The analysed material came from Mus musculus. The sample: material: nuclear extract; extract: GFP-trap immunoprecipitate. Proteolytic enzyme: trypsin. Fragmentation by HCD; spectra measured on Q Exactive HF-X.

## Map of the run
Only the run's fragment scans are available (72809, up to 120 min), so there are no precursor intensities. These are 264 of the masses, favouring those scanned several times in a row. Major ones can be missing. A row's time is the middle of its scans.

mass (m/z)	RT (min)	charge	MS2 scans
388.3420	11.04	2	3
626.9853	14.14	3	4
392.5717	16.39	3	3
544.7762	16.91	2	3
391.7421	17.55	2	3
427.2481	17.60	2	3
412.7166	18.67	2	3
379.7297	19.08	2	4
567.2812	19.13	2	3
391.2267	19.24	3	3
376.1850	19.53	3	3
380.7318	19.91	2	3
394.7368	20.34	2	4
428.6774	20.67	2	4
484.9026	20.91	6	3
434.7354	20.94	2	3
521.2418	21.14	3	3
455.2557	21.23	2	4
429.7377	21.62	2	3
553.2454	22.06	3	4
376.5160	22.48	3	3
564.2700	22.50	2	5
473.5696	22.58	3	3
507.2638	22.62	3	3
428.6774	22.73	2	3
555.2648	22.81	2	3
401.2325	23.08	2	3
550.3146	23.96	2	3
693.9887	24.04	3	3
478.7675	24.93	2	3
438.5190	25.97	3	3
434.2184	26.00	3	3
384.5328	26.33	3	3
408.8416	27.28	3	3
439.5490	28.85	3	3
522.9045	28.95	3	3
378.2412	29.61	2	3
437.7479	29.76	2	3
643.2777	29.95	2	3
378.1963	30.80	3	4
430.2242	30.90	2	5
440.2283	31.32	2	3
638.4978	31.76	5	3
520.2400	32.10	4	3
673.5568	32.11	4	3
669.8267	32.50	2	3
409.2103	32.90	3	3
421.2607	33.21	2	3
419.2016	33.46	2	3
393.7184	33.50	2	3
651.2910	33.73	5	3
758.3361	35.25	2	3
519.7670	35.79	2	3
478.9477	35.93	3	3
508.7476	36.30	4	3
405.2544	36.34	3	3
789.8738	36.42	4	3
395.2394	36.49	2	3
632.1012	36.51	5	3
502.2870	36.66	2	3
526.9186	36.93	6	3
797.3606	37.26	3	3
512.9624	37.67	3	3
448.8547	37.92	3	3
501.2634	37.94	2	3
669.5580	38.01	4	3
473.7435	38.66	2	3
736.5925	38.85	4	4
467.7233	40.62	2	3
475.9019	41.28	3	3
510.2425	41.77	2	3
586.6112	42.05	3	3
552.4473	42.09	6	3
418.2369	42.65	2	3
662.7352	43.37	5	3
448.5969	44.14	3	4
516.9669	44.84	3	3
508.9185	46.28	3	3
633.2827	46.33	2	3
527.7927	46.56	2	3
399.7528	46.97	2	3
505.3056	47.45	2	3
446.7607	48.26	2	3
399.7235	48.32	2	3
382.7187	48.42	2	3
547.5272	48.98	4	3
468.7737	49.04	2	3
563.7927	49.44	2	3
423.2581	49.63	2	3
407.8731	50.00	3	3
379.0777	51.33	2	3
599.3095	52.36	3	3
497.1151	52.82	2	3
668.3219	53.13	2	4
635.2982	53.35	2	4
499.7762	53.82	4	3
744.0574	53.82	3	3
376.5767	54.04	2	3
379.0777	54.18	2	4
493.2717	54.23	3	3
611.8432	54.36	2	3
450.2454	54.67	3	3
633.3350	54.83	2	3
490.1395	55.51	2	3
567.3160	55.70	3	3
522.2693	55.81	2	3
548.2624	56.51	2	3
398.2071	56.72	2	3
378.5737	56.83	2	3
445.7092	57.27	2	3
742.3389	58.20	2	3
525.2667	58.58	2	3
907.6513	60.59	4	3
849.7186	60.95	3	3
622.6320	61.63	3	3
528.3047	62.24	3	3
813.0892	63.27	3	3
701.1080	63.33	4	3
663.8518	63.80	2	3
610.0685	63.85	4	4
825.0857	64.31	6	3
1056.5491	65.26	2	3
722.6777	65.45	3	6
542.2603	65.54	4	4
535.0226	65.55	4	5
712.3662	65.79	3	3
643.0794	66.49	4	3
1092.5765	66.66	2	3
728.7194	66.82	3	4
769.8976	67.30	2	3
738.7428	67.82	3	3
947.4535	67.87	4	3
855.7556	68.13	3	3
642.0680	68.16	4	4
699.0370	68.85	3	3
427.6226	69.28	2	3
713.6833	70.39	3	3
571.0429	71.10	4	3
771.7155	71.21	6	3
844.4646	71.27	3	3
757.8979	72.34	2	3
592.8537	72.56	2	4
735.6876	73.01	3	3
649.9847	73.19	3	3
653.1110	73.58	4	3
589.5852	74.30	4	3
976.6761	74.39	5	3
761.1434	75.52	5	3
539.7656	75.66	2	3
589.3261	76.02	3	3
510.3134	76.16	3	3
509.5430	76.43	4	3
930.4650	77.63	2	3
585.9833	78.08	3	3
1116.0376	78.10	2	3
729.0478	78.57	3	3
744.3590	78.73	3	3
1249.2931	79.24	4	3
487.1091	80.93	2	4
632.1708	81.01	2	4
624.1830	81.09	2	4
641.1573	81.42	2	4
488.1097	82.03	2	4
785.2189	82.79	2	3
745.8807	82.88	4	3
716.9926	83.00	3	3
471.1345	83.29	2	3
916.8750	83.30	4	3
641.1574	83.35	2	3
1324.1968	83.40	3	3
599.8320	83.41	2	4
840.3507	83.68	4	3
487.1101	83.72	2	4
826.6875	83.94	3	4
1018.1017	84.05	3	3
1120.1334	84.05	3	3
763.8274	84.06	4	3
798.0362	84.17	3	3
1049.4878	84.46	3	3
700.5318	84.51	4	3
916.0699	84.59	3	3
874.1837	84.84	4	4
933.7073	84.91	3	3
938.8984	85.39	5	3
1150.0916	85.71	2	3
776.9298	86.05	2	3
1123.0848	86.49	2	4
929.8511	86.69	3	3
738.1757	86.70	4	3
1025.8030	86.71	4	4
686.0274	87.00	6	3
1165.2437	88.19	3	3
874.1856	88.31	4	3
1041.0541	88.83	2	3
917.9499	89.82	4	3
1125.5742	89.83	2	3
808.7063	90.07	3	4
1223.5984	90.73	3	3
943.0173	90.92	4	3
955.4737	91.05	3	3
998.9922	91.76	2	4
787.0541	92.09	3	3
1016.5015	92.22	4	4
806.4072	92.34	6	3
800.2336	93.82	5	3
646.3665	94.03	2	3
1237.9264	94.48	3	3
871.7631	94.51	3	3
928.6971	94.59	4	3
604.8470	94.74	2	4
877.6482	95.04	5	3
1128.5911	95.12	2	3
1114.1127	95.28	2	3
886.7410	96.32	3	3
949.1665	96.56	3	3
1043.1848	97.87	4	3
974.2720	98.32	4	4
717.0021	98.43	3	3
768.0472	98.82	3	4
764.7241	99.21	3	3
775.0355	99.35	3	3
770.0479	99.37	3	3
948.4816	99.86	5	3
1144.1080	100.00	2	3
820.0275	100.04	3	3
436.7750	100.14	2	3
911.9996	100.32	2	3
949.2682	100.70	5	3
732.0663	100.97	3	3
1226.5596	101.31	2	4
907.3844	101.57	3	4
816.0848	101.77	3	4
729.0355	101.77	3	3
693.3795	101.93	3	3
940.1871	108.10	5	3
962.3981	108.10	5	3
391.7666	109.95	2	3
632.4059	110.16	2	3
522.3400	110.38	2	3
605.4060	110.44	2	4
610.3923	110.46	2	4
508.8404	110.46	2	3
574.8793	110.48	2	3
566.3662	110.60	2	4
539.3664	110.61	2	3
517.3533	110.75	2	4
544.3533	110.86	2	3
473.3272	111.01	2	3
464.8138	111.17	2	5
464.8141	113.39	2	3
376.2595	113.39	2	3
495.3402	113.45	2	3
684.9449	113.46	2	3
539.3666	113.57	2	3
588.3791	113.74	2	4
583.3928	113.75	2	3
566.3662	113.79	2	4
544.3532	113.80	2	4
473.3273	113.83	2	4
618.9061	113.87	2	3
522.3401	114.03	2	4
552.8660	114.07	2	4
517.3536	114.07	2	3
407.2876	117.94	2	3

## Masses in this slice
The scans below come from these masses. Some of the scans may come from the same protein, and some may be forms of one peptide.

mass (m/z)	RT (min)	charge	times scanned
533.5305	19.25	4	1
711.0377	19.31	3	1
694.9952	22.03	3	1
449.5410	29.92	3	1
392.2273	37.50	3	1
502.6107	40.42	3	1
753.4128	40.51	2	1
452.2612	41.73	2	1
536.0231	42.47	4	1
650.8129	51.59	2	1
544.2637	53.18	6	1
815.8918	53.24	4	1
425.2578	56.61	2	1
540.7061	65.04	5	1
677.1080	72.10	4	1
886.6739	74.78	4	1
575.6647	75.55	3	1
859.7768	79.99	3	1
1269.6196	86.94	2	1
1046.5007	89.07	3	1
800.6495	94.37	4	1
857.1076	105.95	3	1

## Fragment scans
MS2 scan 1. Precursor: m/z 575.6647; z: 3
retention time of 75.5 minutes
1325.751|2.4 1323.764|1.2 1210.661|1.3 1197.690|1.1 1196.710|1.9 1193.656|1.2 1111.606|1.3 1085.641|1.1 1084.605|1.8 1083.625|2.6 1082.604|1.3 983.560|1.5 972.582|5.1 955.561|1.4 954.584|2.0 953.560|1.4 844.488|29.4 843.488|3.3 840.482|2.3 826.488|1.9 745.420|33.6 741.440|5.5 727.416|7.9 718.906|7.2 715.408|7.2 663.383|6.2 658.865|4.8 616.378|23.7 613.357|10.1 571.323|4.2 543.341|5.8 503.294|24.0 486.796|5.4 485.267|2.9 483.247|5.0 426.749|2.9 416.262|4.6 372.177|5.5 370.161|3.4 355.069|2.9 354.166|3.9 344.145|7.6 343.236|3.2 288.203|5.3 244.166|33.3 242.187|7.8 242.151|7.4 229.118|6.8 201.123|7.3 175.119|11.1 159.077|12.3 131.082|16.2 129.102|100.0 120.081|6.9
Annotated peaks:
- y1-H2O, 129.10
- a2, 131.08
- b2, 159.08
- y2, 244.17
- y3, 343.24
- int. ELE-H2O, 354.17
- int. ELE, 372.18
- y11²⁺, 663.38
- y12-NH3²⁺, 718.91
- y12²⁺, 727.42
- y8, 954.58
- y9, 1083.63
- y10, 1196.71
- y11, 1325.75
Assignment: SALQELEELKQIVPK [99%]
Source protein: Cell division cycle protein 27 homolog (Cdc27, A2A6Q5)

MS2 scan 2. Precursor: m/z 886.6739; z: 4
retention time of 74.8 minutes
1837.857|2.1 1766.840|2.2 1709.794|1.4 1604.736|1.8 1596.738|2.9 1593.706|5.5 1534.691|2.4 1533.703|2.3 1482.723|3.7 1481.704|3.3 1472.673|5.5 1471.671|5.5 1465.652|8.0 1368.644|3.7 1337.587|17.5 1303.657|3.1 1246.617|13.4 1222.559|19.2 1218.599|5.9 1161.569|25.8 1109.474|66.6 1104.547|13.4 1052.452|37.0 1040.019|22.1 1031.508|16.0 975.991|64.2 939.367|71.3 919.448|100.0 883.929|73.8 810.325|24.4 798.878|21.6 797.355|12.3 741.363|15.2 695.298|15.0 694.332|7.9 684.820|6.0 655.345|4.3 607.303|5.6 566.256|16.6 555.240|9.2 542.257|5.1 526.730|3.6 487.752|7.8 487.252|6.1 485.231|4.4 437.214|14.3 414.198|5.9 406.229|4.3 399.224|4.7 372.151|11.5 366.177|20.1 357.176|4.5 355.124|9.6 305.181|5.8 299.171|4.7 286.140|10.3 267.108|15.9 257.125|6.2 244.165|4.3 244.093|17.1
Annotated peaks:
- int. DQ, 244.09
- int. QQ, 257.13
- b2, 267.11
- int. GLD, 286.14
- y3, 305.18
- int. LDQ, 357.18
- b3, 366.18
- int. DQQ, 372.15
- int. LGLD, 399.22
- y4, 406.23
- int. GLDQ, 414.20
- b4, 437.21
- b9²⁺, 526.73
- b10²⁺, 555.24
- b5, 566.26
- y7, 607.30
- y14²⁺, 684.82
- y8, 694.33
- b6, 695.30
- y15²⁺, 741.36
- b14²⁺, 797.36
- y16²⁺, 798.88
- b7, 810.33
- y18²⁺, 883.93
- y19²⁺, 919.45
- b8, 939.37
- y20²⁺, 975.99
- y21-NH3²⁺, 1031.51
- y21²⁺, 1040.02
- b9, 1052.45
- b10, 1109.47
- y23²⁺, 1161.57
- b11, 1222.56
- y25²⁺, 1246.62
- b12, 1337.59
- y14, 1368.64
- b13, 1465.65
- b14, 1593.71
- y16, 1596.74
- y18, 1766.84
Assignment: (ac)-SHVAEEDELGLDQQLAGLDLTSRDSQSGGSTASK [99%]
Source protein: Putative ATP-dependent RNA helicase Pl10 (D1Pas1, P16381)

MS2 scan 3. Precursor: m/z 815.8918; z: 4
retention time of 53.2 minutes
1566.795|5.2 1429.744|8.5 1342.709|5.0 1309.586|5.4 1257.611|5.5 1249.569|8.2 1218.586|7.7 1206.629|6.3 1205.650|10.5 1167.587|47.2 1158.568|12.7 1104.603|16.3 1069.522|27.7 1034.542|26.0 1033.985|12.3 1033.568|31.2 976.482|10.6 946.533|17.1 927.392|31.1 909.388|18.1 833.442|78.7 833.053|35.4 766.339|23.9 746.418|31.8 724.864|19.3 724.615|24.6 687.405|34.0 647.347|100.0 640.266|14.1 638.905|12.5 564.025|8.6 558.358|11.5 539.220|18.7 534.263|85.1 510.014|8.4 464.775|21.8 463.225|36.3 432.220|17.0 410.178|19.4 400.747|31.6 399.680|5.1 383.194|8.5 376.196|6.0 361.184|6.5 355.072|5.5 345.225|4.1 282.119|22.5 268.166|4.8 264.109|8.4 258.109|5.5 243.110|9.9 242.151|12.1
Annotated peaks:
- int. QE, 258.11
- b3-H2O, 264.11
- int. PVA, 268.17
- b3, 282.12
- y3, 376.20
- int. PVAD, 383.19
- b4, 410.18
- y4, 463.23
- y5, 534.26
- b5, 539.22
- b6, 640.27
- y6, 647.35
- y7, 746.42
- y8, 833.44
- b8-H2O, 909.39
- b8, 927.39
- y9, 946.53
- y18²⁺, 976.48
- y10, 1033.57
- y20²⁺, 1069.52
- y11, 1104.60
- y22-H2O²⁺, 1158.57
- y22²⁺, 1167.59
- y12, 1205.65
- b23-NH3²⁺, 1249.57
- b12, 1309.59
- y13, 1342.71
- y14, 1429.74
- y15, 1566.80
Assignment: SGHQETWTPVADFTHHSHTASLSVLASNSR [99%]
Source protein: p21-activated protein kinase-interacting protein 1 (Pak1ip1, Q9DCE5)

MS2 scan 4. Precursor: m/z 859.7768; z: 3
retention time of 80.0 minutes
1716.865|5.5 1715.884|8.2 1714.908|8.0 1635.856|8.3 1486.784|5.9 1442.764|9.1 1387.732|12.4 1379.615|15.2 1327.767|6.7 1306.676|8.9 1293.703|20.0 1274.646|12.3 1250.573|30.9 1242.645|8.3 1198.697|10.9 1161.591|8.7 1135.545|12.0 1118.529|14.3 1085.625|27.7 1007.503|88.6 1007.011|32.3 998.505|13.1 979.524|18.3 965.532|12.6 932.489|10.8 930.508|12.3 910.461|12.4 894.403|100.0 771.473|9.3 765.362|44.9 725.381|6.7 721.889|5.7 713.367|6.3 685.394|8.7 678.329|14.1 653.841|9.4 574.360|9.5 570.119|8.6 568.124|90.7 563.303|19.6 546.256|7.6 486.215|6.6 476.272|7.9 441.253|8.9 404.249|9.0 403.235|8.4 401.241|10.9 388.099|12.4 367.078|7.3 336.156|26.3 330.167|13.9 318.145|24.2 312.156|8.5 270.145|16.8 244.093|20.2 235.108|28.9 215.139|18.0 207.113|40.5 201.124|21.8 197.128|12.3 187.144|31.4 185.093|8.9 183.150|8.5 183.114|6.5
Annotated peaks:
- b2-H2O, 183.11
- b2, 201.12
- int. DQ, 244.09
- b3-H2O, 270.15
- int. ESL-H2O, 312.16
- int. ESL, 330.17
- b4, 401.24
- y4, 476.27
- int. LEDQ, 486.22
- y5, 563.30
- y6, 678.33
- b13²⁺, 721.89
- y7, 765.36
- y8, 894.40
- b10, 1085.63
- y10-NH3, 1118.53
- y10, 1135.55
- b11, 1198.70
- y11, 1250.57
- y12, 1379.62
- b13, 1442.76
Assignment: LSSLLKESLNLEDQIESDSSELK [99%]
Source protein: Kinetochore protein Nuf2 (Nuf2, Q99P69)

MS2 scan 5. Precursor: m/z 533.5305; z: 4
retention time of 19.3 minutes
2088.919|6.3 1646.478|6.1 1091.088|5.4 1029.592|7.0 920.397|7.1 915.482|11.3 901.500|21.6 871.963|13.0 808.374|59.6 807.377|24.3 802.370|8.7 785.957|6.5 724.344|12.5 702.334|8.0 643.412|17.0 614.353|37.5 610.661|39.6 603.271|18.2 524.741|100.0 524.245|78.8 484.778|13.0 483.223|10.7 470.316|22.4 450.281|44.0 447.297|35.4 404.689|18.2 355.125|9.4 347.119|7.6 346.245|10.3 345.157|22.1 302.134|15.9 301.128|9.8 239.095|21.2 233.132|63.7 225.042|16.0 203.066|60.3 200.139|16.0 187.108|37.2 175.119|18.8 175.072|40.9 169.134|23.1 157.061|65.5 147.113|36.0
Annotated peaks:
- y1, 147.11
- a2, 175.07
- b2, 203.07
- b3, 302.13
- y3, 346.25
- int. SGDS, 347.12
- y4, 447.30
- y18³⁺, 610.66
- y12²⁺, 614.35
- y6, 643.41
- y15²⁺, 785.96
- y17²⁺, 871.96
- y9, 901.50
- y18²⁺, 915.48
- y10, 1029.59
Assignment: SDVSGDSKQPTKGNSPVTAKK [99%]
Source protein: p21-activated protein kinase-interacting protein 1 (Pak1ip1, Q9DCE5)

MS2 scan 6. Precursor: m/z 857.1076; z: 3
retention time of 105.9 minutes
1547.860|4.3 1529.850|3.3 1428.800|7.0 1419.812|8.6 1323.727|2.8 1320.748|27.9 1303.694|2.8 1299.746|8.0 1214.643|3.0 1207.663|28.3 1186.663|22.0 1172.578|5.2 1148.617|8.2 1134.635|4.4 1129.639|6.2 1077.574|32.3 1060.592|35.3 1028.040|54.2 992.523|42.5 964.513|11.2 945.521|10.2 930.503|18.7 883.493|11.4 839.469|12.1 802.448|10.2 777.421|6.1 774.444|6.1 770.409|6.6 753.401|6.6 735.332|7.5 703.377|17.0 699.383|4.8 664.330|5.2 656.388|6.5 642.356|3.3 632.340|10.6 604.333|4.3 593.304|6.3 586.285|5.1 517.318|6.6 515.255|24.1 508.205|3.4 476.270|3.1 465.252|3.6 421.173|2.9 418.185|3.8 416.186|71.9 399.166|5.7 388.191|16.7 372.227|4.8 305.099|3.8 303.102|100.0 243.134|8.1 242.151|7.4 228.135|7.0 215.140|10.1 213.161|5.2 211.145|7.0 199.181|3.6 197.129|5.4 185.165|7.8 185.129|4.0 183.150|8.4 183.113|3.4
Annotated peaks:
- int. LV-CO, 185.17
- int. LV, 213.16
- int. EL-CO, 215.14
- int. QV, 228.14
- int. EL, 243.13
- b2, 303.10
- y4, 372.23
- a3, 388.19
- b3, 416.19
- int. YEQ, 421.17
- int. LFGF, 465.25
- int. SYEQ, 508.21
- b4, 515.26
- y11²⁺, 604.33
- y6, 656.39
- y14²⁺, 774.44
- y8-NH3, 839.47
- y18²⁺, 992.52
- y19²⁺, 1028.04
- y10, 1060.59
- y20²⁺, 1077.57
- y11, 1207.66
- y12, 1320.75
- y13, 1419.81
- y14-H2O, 1529.85
- y14, 1547.86
Assignment: (ac)-MELVAGSYEQVLFGFTVQRGPAK [99%]
Source protein: p21-activated protein kinase-interacting protein 1 (Pak1ip1, Q9DCE5)

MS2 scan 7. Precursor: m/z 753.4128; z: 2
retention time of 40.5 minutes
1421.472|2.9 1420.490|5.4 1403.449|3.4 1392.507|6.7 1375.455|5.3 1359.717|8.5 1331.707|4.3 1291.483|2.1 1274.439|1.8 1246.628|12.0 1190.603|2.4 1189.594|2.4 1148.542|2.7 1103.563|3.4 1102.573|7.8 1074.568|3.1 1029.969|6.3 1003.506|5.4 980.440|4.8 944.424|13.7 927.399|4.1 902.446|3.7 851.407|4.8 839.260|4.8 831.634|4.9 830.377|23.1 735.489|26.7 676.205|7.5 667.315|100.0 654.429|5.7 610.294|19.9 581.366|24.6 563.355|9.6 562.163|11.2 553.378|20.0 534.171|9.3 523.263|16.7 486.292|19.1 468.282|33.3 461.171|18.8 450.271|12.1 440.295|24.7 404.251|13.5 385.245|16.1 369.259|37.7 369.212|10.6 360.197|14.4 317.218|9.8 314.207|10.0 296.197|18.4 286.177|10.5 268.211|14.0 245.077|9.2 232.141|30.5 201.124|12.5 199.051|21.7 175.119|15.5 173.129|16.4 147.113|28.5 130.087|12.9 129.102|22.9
Annotated peaks:
- y1-H2O, 129.10
- y1-NH3, 130.09
- y1, 147.11
- a2, 173.13
- b2, 201.12
- y3, 317.22
- y4, 404.25
- y5-NH3, 486.29
- b9, 1003.51
- b10, 1102.57
- b12, 1246.63
- b13, 1359.72
Assignment: TVSLRSEETVSGLK [99%]
Source protein: Cleavage and polyadenylation specificity factor subunit 1 (Cpsf1, Q9EPU4)

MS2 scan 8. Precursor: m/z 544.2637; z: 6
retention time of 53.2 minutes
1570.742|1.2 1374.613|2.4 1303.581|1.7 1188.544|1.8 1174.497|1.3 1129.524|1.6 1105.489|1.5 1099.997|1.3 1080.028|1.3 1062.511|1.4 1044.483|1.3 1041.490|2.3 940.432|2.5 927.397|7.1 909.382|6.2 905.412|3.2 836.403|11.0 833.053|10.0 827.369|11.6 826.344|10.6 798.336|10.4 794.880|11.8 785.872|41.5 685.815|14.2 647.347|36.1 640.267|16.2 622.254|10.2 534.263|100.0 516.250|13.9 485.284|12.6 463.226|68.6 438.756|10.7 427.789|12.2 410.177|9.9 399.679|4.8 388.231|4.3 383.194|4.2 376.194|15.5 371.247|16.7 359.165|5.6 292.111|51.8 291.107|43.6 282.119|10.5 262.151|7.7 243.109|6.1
Same neutral mass as scan 3, in a different charge state and at about the same time. The peaks in common include scan 3's b3, b4, b6, b8, y3, y4, y5 and y6.
Annotated peaks:
- y2, 262.15
- b3, 282.12
- y3-NH3, 359.17
- y3, 376.19
- int. PVAD, 383.19
- b4, 410.18
- y4, 463.23
- y5-H2O, 516.25
- y5, 534.26
- b6-H2O, 622.25
- b6, 640.27
- y6, 647.35
- b7, 826.34
- b8-H2O, 909.38
- b8, 927.40
Assignment: SGHQETWTPVADFTHHSHTASLSVLASNSR [90%]
Source protein: p21-activated protein kinase-interacting protein 1 (Pak1ip1, Q9DCE5)

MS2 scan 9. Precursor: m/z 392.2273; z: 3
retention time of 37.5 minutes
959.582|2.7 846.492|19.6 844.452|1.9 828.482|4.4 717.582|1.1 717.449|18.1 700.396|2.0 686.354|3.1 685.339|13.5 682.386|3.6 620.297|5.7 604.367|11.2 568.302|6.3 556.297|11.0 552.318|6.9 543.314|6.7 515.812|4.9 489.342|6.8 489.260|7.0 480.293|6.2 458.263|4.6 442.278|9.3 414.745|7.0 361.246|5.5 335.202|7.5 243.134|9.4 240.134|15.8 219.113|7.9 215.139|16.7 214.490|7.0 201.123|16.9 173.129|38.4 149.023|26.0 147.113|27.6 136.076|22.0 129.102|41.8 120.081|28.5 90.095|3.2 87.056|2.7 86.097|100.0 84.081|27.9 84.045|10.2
Annotated peaks:
- immonium E-H2O, 84.05
- immonium K-NH3, 84.08
- immonium L/I, 86.10
- y1-H2O, 129.10
- y1, 147.11
- y3, 361.25
- y7-H2O²⁺, 414.75
- int. LDKT, 458.26
- y8²⁺, 480.29
- y4, 489.34
- y10-H2O²⁺, 543.31
- y10²⁺, 552.32
- y5, 604.37
- y6, 717.45
- y7-H2O, 828.48
- y7, 846.49
- y8, 959.58
Assignment: AGSLELDKTIK [99%]
Source protein: Kinesin-like protein KIF11 (Kif11, Q6P9P6)

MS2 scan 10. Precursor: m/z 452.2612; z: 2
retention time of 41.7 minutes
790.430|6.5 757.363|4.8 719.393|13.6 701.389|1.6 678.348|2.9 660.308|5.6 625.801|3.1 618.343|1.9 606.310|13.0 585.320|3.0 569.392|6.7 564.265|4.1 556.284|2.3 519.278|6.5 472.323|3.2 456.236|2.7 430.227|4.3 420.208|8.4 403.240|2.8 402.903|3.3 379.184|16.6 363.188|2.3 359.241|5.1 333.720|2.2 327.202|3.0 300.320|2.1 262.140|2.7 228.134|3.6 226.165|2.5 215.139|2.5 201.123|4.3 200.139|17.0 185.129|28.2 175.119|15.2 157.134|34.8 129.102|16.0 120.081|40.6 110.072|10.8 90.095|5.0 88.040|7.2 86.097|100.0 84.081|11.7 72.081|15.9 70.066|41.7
Annotated peaks:
- immonium V, 72.08
- immonium K-NH3, 84.08
- immonium L/I, 86.10
- immonium D, 88.04
- y1-H2O, 129.10
- a2, 157.13
- b2, 185.13
- int. LS, 201.12
- y2, 262.14
- y3, 363.19
- y4, 420.21
- y5, 519.28
- y6, 606.31
- y7-H2O, 701.39
- y7, 719.39
- y8, 790.43
Assignment: LALSVGTDK [99%]
Source protein: p21-activated protein kinase-interacting protein 1 (Pak1ip1, Q9DCE5)

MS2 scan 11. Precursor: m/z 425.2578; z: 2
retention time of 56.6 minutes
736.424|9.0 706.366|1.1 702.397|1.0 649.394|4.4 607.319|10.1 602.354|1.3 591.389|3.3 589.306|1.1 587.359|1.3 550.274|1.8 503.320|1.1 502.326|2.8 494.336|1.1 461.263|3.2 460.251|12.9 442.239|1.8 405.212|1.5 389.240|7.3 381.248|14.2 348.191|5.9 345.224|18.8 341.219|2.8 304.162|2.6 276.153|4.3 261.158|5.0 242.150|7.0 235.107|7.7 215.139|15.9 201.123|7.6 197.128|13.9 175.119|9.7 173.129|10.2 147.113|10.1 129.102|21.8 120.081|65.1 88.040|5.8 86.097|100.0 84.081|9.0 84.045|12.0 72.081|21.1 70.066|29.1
Annotated peaks:
- immonium E-H2O, 84.05
- immonium K-NH3, 84.08
- immonium L/I, 86.10
- immonium F, 120.08
- y1-H2O, 129.10
- y1, 147.11
- a2, 173.13
- b2, 201.12
- int. SF, 235.11
- int. FI, 261.16
- y2, 276.15
- b3, 348.19
- y3, 389.24
- y4, 502.33
- y5, 649.39
- y6, 736.42
Assignment: ISFILEK [99%]
Source protein: Sororin (Cdca5, Q9CPY3)

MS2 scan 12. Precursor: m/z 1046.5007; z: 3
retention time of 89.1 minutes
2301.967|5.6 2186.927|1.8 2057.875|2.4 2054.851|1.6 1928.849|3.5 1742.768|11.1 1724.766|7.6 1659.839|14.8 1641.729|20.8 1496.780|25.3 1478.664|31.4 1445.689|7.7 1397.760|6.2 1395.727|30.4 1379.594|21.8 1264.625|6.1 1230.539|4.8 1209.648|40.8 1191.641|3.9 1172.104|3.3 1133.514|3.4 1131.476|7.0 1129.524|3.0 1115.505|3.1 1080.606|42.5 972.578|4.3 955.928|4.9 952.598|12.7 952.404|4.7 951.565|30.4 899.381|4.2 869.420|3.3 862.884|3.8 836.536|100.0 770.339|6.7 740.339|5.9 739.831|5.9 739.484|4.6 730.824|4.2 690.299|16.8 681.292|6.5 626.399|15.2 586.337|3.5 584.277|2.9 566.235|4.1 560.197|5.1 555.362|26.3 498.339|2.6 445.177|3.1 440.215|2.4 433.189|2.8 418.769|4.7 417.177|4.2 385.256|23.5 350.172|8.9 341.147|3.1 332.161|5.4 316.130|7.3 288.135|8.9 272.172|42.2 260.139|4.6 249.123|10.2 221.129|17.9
Annotated peaks:
- a2, 221.13
- b2, 249.12
- int. TW-CO, 260.14
- y2, 272.17
- int. TW, 288.14
- int. WE, 316.13
- b3-H2O, 332.16
- int. PNE, 341.15
- b3, 350.17
- y3, 385.26
- int. TWE, 417.18
- y8²⁺, 418.77
- int. PNEV, 440.22
- y4, 498.34
- y5, 555.36
- int. WEED, 560.20
- y6, 626.40
- b12-H2O²⁺, 681.29
- b12²⁺, 690.30
- b13-H2O²⁺, 730.82
- y7, 739.48
- b13²⁺, 739.83
- b13²⁺ 13C, 740.34
- y8, 836.54
- b15-H2O²⁺, 862.88
- y9, 951.57
- b16-H2O²⁺, 955.93
- y10, 1080.61
- y11-H2O, 1191.64
- y11, 1209.65
- y22²⁺, 1264.63
- b12, 1379.59
- y12, 1395.73
- b13, 1478.66
- y13, 1496.78
- b14, 1641.73
- y14, 1659.84
- b15-H2O, 1724.77
- b15, 1742.77
- b16, 1928.85
- b17, 2057.88
- b18, 2186.93
- b19, 2301.97
Assignment: TFTMEGERSPNEVYTWEEDPLAGIIPR [99%]
Source protein: Kinesin-like protein KIF11 (Kif11, Q6P9P6)

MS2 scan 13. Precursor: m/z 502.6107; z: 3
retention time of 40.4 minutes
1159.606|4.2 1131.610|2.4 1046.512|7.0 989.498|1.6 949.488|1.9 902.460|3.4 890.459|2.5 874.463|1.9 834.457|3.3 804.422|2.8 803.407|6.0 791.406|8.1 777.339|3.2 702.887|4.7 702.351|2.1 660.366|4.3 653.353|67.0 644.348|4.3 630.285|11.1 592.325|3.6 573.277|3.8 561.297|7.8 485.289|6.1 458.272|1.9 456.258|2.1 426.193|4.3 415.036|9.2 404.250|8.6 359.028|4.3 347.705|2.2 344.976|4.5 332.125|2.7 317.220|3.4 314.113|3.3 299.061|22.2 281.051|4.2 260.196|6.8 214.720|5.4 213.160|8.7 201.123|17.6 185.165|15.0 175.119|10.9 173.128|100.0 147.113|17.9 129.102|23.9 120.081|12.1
The same neutral mass as scan 7, in a different charge state and at about the same time. Shared peaks include that scan's b2, y1, y3 and y4.
Annotated peaks:
- y1-H2O, 129.10
- y1, 147.11
- a2, 173.13
- b2, 201.12
- y2, 260.20
- y3, 317.22
- y4, 404.25
- y12-H2O²⁺, 644.35
- y12²⁺, 653.35
- y13²⁺, 702.89
- a8, 874.46
- b8, 902.46
- y9, 949.49
Assignment: TVSLRSEETVSGLK [99%]
Source protein: Cleavage and polyadenylation specificity factor subunit 1 (Cpsf1, Q9EPU4)

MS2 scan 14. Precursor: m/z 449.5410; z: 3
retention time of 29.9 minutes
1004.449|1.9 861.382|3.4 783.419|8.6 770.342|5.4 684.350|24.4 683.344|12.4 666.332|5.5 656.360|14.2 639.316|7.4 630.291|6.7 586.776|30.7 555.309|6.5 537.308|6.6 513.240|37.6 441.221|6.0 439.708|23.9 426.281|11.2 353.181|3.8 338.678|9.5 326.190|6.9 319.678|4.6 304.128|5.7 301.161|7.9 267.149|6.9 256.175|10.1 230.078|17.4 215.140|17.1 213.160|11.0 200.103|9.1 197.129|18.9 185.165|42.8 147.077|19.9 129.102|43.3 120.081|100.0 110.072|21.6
Annotated peaks:
- immonium F, 120.08
- a2, 147.08
- y3-H2O, 301.16
- b3-H2O, 304.13
- y7²⁺, 338.68
- y9²⁺, 439.71
- y10²⁺, 513.24
- y11²⁺, 586.78
- y12²⁺, 630.29
- y9-NH3, 861.38
Assignment: SSFFSDRGGSGSR [90%]
Source protein: Putative ATP-dependent RNA helicase Pl10 (D1Pas1, P16381)

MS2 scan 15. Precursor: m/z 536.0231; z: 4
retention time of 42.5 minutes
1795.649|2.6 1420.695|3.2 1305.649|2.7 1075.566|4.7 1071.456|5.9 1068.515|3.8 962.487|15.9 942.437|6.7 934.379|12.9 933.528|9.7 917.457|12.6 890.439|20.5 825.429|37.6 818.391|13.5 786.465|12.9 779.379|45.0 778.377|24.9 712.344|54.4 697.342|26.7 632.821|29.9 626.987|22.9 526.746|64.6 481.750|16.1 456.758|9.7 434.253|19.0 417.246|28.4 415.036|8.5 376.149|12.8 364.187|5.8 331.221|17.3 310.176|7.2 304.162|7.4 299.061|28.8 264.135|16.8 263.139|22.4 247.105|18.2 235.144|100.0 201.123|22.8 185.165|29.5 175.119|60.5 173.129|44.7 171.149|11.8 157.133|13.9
Annotated peaks:
- y1, 175.12
- a2, 235.14
- b2, 263.14
- y3, 434.25
- y7²⁺, 481.75
- y16³⁺, 626.99
- y5, 712.34
- b8-H2O, 818.39
- y6, 825.43
- y15²⁺, 890.44
- y7, 962.49
- y8, 1075.57
- y10, 1305.65
- y11, 1420.70
Assignment: YVVSGSKDETIHIYDMKR [99%]
Source protein: p21-activated protein kinase-interacting protein 1 (Pak1ip1, Q9DCE5)

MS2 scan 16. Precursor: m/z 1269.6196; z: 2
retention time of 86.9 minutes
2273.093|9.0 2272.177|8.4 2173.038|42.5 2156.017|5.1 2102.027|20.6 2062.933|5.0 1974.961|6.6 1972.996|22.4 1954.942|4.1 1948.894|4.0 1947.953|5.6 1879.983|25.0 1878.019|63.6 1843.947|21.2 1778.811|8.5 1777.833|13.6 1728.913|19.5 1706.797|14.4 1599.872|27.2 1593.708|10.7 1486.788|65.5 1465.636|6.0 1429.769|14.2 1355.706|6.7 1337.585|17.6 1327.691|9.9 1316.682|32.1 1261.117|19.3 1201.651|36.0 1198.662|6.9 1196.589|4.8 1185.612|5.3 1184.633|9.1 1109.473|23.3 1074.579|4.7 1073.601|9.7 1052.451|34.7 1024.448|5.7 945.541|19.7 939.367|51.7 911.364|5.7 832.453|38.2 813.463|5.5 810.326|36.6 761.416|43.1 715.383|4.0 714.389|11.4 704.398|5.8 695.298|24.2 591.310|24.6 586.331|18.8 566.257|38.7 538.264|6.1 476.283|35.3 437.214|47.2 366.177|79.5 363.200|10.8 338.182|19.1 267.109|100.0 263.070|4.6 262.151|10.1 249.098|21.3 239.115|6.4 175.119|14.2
Compared with scan 2, this peptide measures about 1005.44 Da lighter. Recurring here: scan 2's b6, b7, b8, b9, b10, b12, b13 and b14. Shifted by that mass: that scan's y14 to 363.20 (y3 here), y16 to 591.31 (y5 here), y18 to 761.42 (y7 here).
Annotated peaks:
- y1, 175.12
- a2, 239.12
- b2-H2O, 249.10
- y2, 262.15
- b2, 267.11
- a3, 338.18
- y3, 363.20
- b3, 366.18
- b4, 437.21
- y4, 476.28
- a5, 538.26
- b5, 566.26
- y5, 591.31
- b6, 695.30
- y6, 704.40
- y13²⁺, 715.38
- y7, 761.42
- b7, 810.33
- y8, 832.45
- b8, 939.37
- y9, 945.54
- b9, 1052.45
- y10, 1073.60
- b10, 1109.47
- y11-NH3, 1184.63
- y22-NH3²⁺, 1196.59
- y11, 1201.65
- precursor-NH3²⁺, 1261.12
- y12, 1316.68
- b12, 1337.59
- y13, 1429.77
- b13, 1465.64
- y14, 1486.79
- b14, 1593.71
- y15, 1599.87
- b15, 1706.80
- y16, 1728.91
- b16, 1777.83
- y17, 1843.95
- b18, 1947.95
- y18, 1973.00
- b19, 2062.93
- y19, 2102.03
- y20-NH3, 2156.02
- y20, 2173.04
Assignment: (ac)-SHVAEEDELGLDQQLAGLDLTSR [99%]
Source protein: Putative ATP-dependent RNA helicase Pl10 (D1Pas1, P16381)

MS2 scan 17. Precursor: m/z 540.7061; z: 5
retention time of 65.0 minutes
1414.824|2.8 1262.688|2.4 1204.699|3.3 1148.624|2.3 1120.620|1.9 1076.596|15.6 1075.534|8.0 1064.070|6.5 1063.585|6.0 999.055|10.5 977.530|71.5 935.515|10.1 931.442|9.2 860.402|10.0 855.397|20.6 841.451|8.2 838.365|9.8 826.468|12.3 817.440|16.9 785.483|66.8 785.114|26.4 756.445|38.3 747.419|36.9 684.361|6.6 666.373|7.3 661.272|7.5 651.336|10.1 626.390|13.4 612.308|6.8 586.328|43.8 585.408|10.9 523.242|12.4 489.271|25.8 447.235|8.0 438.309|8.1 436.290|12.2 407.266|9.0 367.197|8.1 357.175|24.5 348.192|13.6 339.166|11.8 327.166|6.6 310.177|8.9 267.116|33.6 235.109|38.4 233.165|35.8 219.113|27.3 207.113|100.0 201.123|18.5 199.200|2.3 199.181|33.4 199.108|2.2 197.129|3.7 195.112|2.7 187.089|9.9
Annotated peaks:
- b2, 201.12
- b3, 348.19
- y3, 407.27
- int. PPLK, 436.29
- int. PLKV, 438.31
- y8²⁺, 489.27
- y5, 651.34
- y17³⁺, 666.37
- int. PTKEDL, 684.36
- y13²⁺, 756.45
- y8, 977.53
- y17²⁺, 999.06
- y18²⁺, 1063.59
- y9, 1076.60
- y10, 1204.70
- y12, 1414.82
Assignment: ISFILEKENNPPLKVPTKEDLFK [99%]
Source protein: Sororin (Cdca5, Q9CPY3)
Probably mixed in: QEVPSWLENM(ox)AFEHHYK/4 at m/z 541.00, with y2 310.18, b3 357.18, y3 447.24, y6 860.40, y7 931.44

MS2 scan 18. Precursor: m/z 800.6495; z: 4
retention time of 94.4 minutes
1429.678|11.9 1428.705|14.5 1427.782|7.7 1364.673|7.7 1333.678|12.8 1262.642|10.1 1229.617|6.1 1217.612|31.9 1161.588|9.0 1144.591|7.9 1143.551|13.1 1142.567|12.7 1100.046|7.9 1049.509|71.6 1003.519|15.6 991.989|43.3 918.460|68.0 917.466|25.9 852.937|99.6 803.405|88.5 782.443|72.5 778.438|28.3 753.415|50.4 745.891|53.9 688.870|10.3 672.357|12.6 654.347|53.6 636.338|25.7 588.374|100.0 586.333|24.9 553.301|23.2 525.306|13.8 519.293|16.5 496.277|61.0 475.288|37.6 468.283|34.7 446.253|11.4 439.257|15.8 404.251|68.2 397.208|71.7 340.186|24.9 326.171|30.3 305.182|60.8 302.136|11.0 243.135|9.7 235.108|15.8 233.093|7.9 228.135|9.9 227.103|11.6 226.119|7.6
Annotated peaks:
- int. LE, 243.14
- int. SVD, 302.14
- int. PLE, 340.19
- int. PLEV, 439.26
- y3, 446.25
- int. KPLE, 468.28
- b5, 525.31
- b6-H2O, 636.34
- b6, 654.35
- y12²⁺, 688.87
- y13²⁺, 745.89
- b7, 753.42
- y14²⁺, 803.41
- y15²⁺, 852.94
- y16²⁺, 918.46
- y17²⁺, 991.99
- b9, 1003.52
- y18²⁺, 1049.51
- y20²⁺, 1142.57
- b11, 1217.61
- b12, 1364.67
Assignment: DAKPLEVYSVDFMVDNAQLGFLVSDRDR [90%]
Source protein: Cleavage and polyadenylation specificity factor subunit 1 (Cpsf1, Q9EPU4)

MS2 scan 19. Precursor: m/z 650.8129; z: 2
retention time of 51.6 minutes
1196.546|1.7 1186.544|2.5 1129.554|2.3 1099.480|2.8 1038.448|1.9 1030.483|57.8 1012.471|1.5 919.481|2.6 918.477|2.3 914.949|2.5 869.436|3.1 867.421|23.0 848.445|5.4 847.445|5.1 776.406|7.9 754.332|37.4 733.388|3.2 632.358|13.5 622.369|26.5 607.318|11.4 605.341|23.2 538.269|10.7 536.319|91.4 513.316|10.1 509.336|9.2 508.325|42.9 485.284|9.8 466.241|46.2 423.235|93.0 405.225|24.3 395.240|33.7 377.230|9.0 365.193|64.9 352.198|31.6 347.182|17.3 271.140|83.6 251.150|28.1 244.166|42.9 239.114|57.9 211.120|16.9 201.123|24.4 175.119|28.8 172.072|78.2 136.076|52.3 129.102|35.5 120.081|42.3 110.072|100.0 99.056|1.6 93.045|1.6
Annotated peaks:
- immonium F, 120.08
- immonium Y, 136.08
- b2, 172.07
- y1, 175.12
- b3, 271.14
- y6, 754.33
- y7, 867.42
- y8-H2O, 1012.47
- y8, 1030.48
- y9, 1129.55
Assignment: NGVYISEESFR [99%]
Source protein: Kinesin-like protein KIF11 (Kif11, Q6P9P6)

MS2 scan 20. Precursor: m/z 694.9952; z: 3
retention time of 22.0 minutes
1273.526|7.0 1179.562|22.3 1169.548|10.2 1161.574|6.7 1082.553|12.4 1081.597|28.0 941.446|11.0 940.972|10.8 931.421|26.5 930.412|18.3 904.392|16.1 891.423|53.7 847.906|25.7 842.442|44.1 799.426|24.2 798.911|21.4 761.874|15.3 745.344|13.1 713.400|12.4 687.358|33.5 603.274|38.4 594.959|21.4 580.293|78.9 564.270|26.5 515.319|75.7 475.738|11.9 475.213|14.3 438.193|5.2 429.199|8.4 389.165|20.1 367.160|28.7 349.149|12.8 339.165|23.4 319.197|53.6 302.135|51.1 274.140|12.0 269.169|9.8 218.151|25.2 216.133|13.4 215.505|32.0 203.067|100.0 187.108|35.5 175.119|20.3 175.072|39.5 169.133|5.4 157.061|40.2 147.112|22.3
Relative to scan 5, this peptide measures about 48.13 Da lighter. Shared peaks include that scan's b2, b3 and y1. Shifted by that mass, divided by the ion's charge: scan 5's y15²⁺ to 761.87 (y14²⁺ here), y17²⁺ to 847.91 (y16²⁺ here), y18²⁺ to 891.42 (y17²⁺ here).
Annotated peaks:
- y1, 147.11
- a2, 175.07
- int. VS, 187.11
- b2, 203.07
- int. SK, 216.13
- y2, 218.15
- a3, 274.14
- b3, 302.14
- y3, 319.20
- b4, 389.17
- y5, 515.32
- y14²⁺, 761.87
- y16-H3PO4²⁺, 798.91
- y17-H3PO4²⁺, 842.44
- y16²⁺, 847.91
- y17²⁺, 891.42
- b9, 904.39
- y18²⁺, 940.97
- y11-H3PO4, 1081.60
- y11-H2O, 1161.57
- y11, 1179.56
Assignment: SDVSGDSKQPTKGNS(ph)PVTAK [85%]
Source protein: p21-activated protein kinase-interacting protein 1 (Pak1ip1, Q9DCE5)

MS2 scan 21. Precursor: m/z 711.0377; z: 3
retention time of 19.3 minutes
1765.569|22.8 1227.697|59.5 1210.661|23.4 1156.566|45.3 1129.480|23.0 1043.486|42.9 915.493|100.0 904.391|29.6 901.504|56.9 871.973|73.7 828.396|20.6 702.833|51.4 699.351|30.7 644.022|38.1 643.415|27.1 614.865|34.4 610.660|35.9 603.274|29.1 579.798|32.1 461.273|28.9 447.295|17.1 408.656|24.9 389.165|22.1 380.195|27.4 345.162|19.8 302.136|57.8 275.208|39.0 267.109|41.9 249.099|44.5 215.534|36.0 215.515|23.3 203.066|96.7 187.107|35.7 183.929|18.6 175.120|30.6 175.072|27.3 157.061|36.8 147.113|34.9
Same neutral mass as scan 5, at another charge and at about the same time. Recurring here: that scan's b3, y1, y4, y6, y9, y17²⁺, y18²⁺ and y18³⁺.
Annotated peaks:
- y1, 147.11
- a2, 175.07
- int. VS, 187.11
- b2, 203.07
- y2, 275.21
- b3, 302.14
- b4, 389.17
- y4, 447.30
- y18³⁺, 610.66
- y6, 643.42
- y17²⁺, 871.97
- y9, 901.50
- b9, 904.39
- y18²⁺, 915.49
- y12-NH3, 1210.66
- y12, 1227.70
Assignment: SDVSGDSKQPTKGNSPVTAKK [90%]
Source protein: p21-activated protein kinase-interacting protein 1 (Pak1ip1, Q9DCE5)

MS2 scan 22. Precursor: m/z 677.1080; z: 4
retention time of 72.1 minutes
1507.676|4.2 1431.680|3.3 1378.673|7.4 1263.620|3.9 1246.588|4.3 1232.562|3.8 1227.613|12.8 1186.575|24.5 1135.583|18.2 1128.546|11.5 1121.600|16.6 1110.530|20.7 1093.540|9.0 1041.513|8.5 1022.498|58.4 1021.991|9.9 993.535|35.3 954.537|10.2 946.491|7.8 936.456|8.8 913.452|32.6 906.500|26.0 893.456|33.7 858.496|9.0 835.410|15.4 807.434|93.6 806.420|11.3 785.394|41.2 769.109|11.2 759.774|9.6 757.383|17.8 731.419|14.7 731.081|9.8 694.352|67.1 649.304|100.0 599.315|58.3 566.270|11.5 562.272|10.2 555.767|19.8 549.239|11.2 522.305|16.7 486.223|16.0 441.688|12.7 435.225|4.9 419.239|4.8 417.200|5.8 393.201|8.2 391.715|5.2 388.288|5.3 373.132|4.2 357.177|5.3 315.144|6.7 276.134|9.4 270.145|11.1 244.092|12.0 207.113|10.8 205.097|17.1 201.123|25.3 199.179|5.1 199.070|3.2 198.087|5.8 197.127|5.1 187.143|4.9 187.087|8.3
Against scan 4, this peptide measures about 128.09 Da heavier. The peaks in common include scan 4's b2. Moved by the same mass: that scan's y6 to 806.42 (y7 here), y7 to 893.46 (y8 here), y8 to 1022.50 (y9 here), y10 to 1263.62 (y11 here), y11 to 1378.67 (y12 here).
Annotated peaks:
- b2, 201.12
- b3-H2O, 270.15
- y3, 388.29
- y7, 806.42
- b8, 858.50
- y8, 893.46
- b9-NH3, 954.54
- y9, 1022.50
- y10, 1135.58
- y11, 1263.62
- y12, 1378.67
Assignment: LSSLLKESLNLEDQIESDSSELKK [90%]
Source protein: Kinetochore protein Nuf2 (Nuf2, Q99P69)

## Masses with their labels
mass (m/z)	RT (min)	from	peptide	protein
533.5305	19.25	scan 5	SDVSGDSKQPTKGNSPVTAKK	Pak1ip1
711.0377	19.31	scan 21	SDVSGDSKQPTKGNSPVTAKK	Pak1ip1
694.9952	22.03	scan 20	SDVSGDSKQPTKGNS(ph)PVTAK	Pak1ip1
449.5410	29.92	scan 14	SSFFSDRGGSGSR	D1Pas1
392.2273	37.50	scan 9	AGSLELDKTIK	Kif11
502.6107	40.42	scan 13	TVSLRSEETVSGLK	Cpsf1
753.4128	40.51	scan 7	TVSLRSEETVSGLK	Cpsf1
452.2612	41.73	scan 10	LALSVGTDK	Pak1ip1
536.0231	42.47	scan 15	YVVSGSKDETIHIYDMKR	Pak1ip1
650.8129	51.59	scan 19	NGVYISEESFR	Kif11
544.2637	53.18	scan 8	SGHQETWTPVADFTHHSHTASLSVLASNSR	Pak1ip1
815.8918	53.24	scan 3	SGHQETWTPVADFTHHSHTASLSVLASNSR	Pak1ip1
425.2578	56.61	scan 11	ISFILEK	Cdca5
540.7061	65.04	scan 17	ISFILEKENNPPLKVPTKEDLFK	Cdca5
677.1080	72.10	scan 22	LSSLLKESLNLEDQIESDSSELKK	Nuf2
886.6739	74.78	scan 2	(ac)-SHVAEEDELGLDQQLAGLDLTSRDSQSGGSTASK	D1Pas1
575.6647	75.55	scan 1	SALQELEELKQIVPK	Cdc27
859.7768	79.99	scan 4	LSSLLKESLNLEDQIESDSSELK	Nuf2
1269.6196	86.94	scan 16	(ac)-SHVAEEDELGLDQQLAGLDLTSR	D1Pas1
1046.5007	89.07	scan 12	TFTMEGERSPNEVYTWEEDPLAGIIPR	Kif11
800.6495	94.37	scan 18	DAKPLEVYSVDFMVDNAQLGFLVSDRDR	Cpsf1
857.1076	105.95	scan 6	(ac)-MELVAGSYEQVLFGFTVQRGPAK	Pak1ip1

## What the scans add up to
- Scans 2, 14 and 16: 3 peptides of Putative ATP-dependent RNA helicase Pl10 (D1Pas1, P16381). These scans cover residues 2-35 and 80-92 of its 660 residues.
- Scans 3, 5, 6, 8, 10, 15, 20 and 21: 6 peptides of p21-activated protein kinase-interacting protein 1 (Pak1ip1, Q9DCE5). These scans cover residues 1-71, 137-145 and 347-367 of its 382 residues.
- Scans 4 and 22: 2 peptides of Kinetochore protein Nuf2 (Nuf2, Q99P69). These scans cover residues 310-333 of its 463 residues.
- Scans 7, 13 and 18: 2 peptides of Cleavage and polyadenylation specificity factor subunit 1 (Cpsf1, Q9EPU4). These scans cover residues 1103-1116 and 1247-1274 of its 1441 residues.
- Scans 9, 12 and 19: 3 peptides of Kinesin-like protein KIF11 (Kif11, Q6P9P6). These scans cover residues 111-137, 395-405 and 892-902 of its 1052 residues.
- Scans 11 and 17: 2 peptides of Sororin (Cdca5, Q9CPY3). These scans cover residues 81-103 of its 264 residues.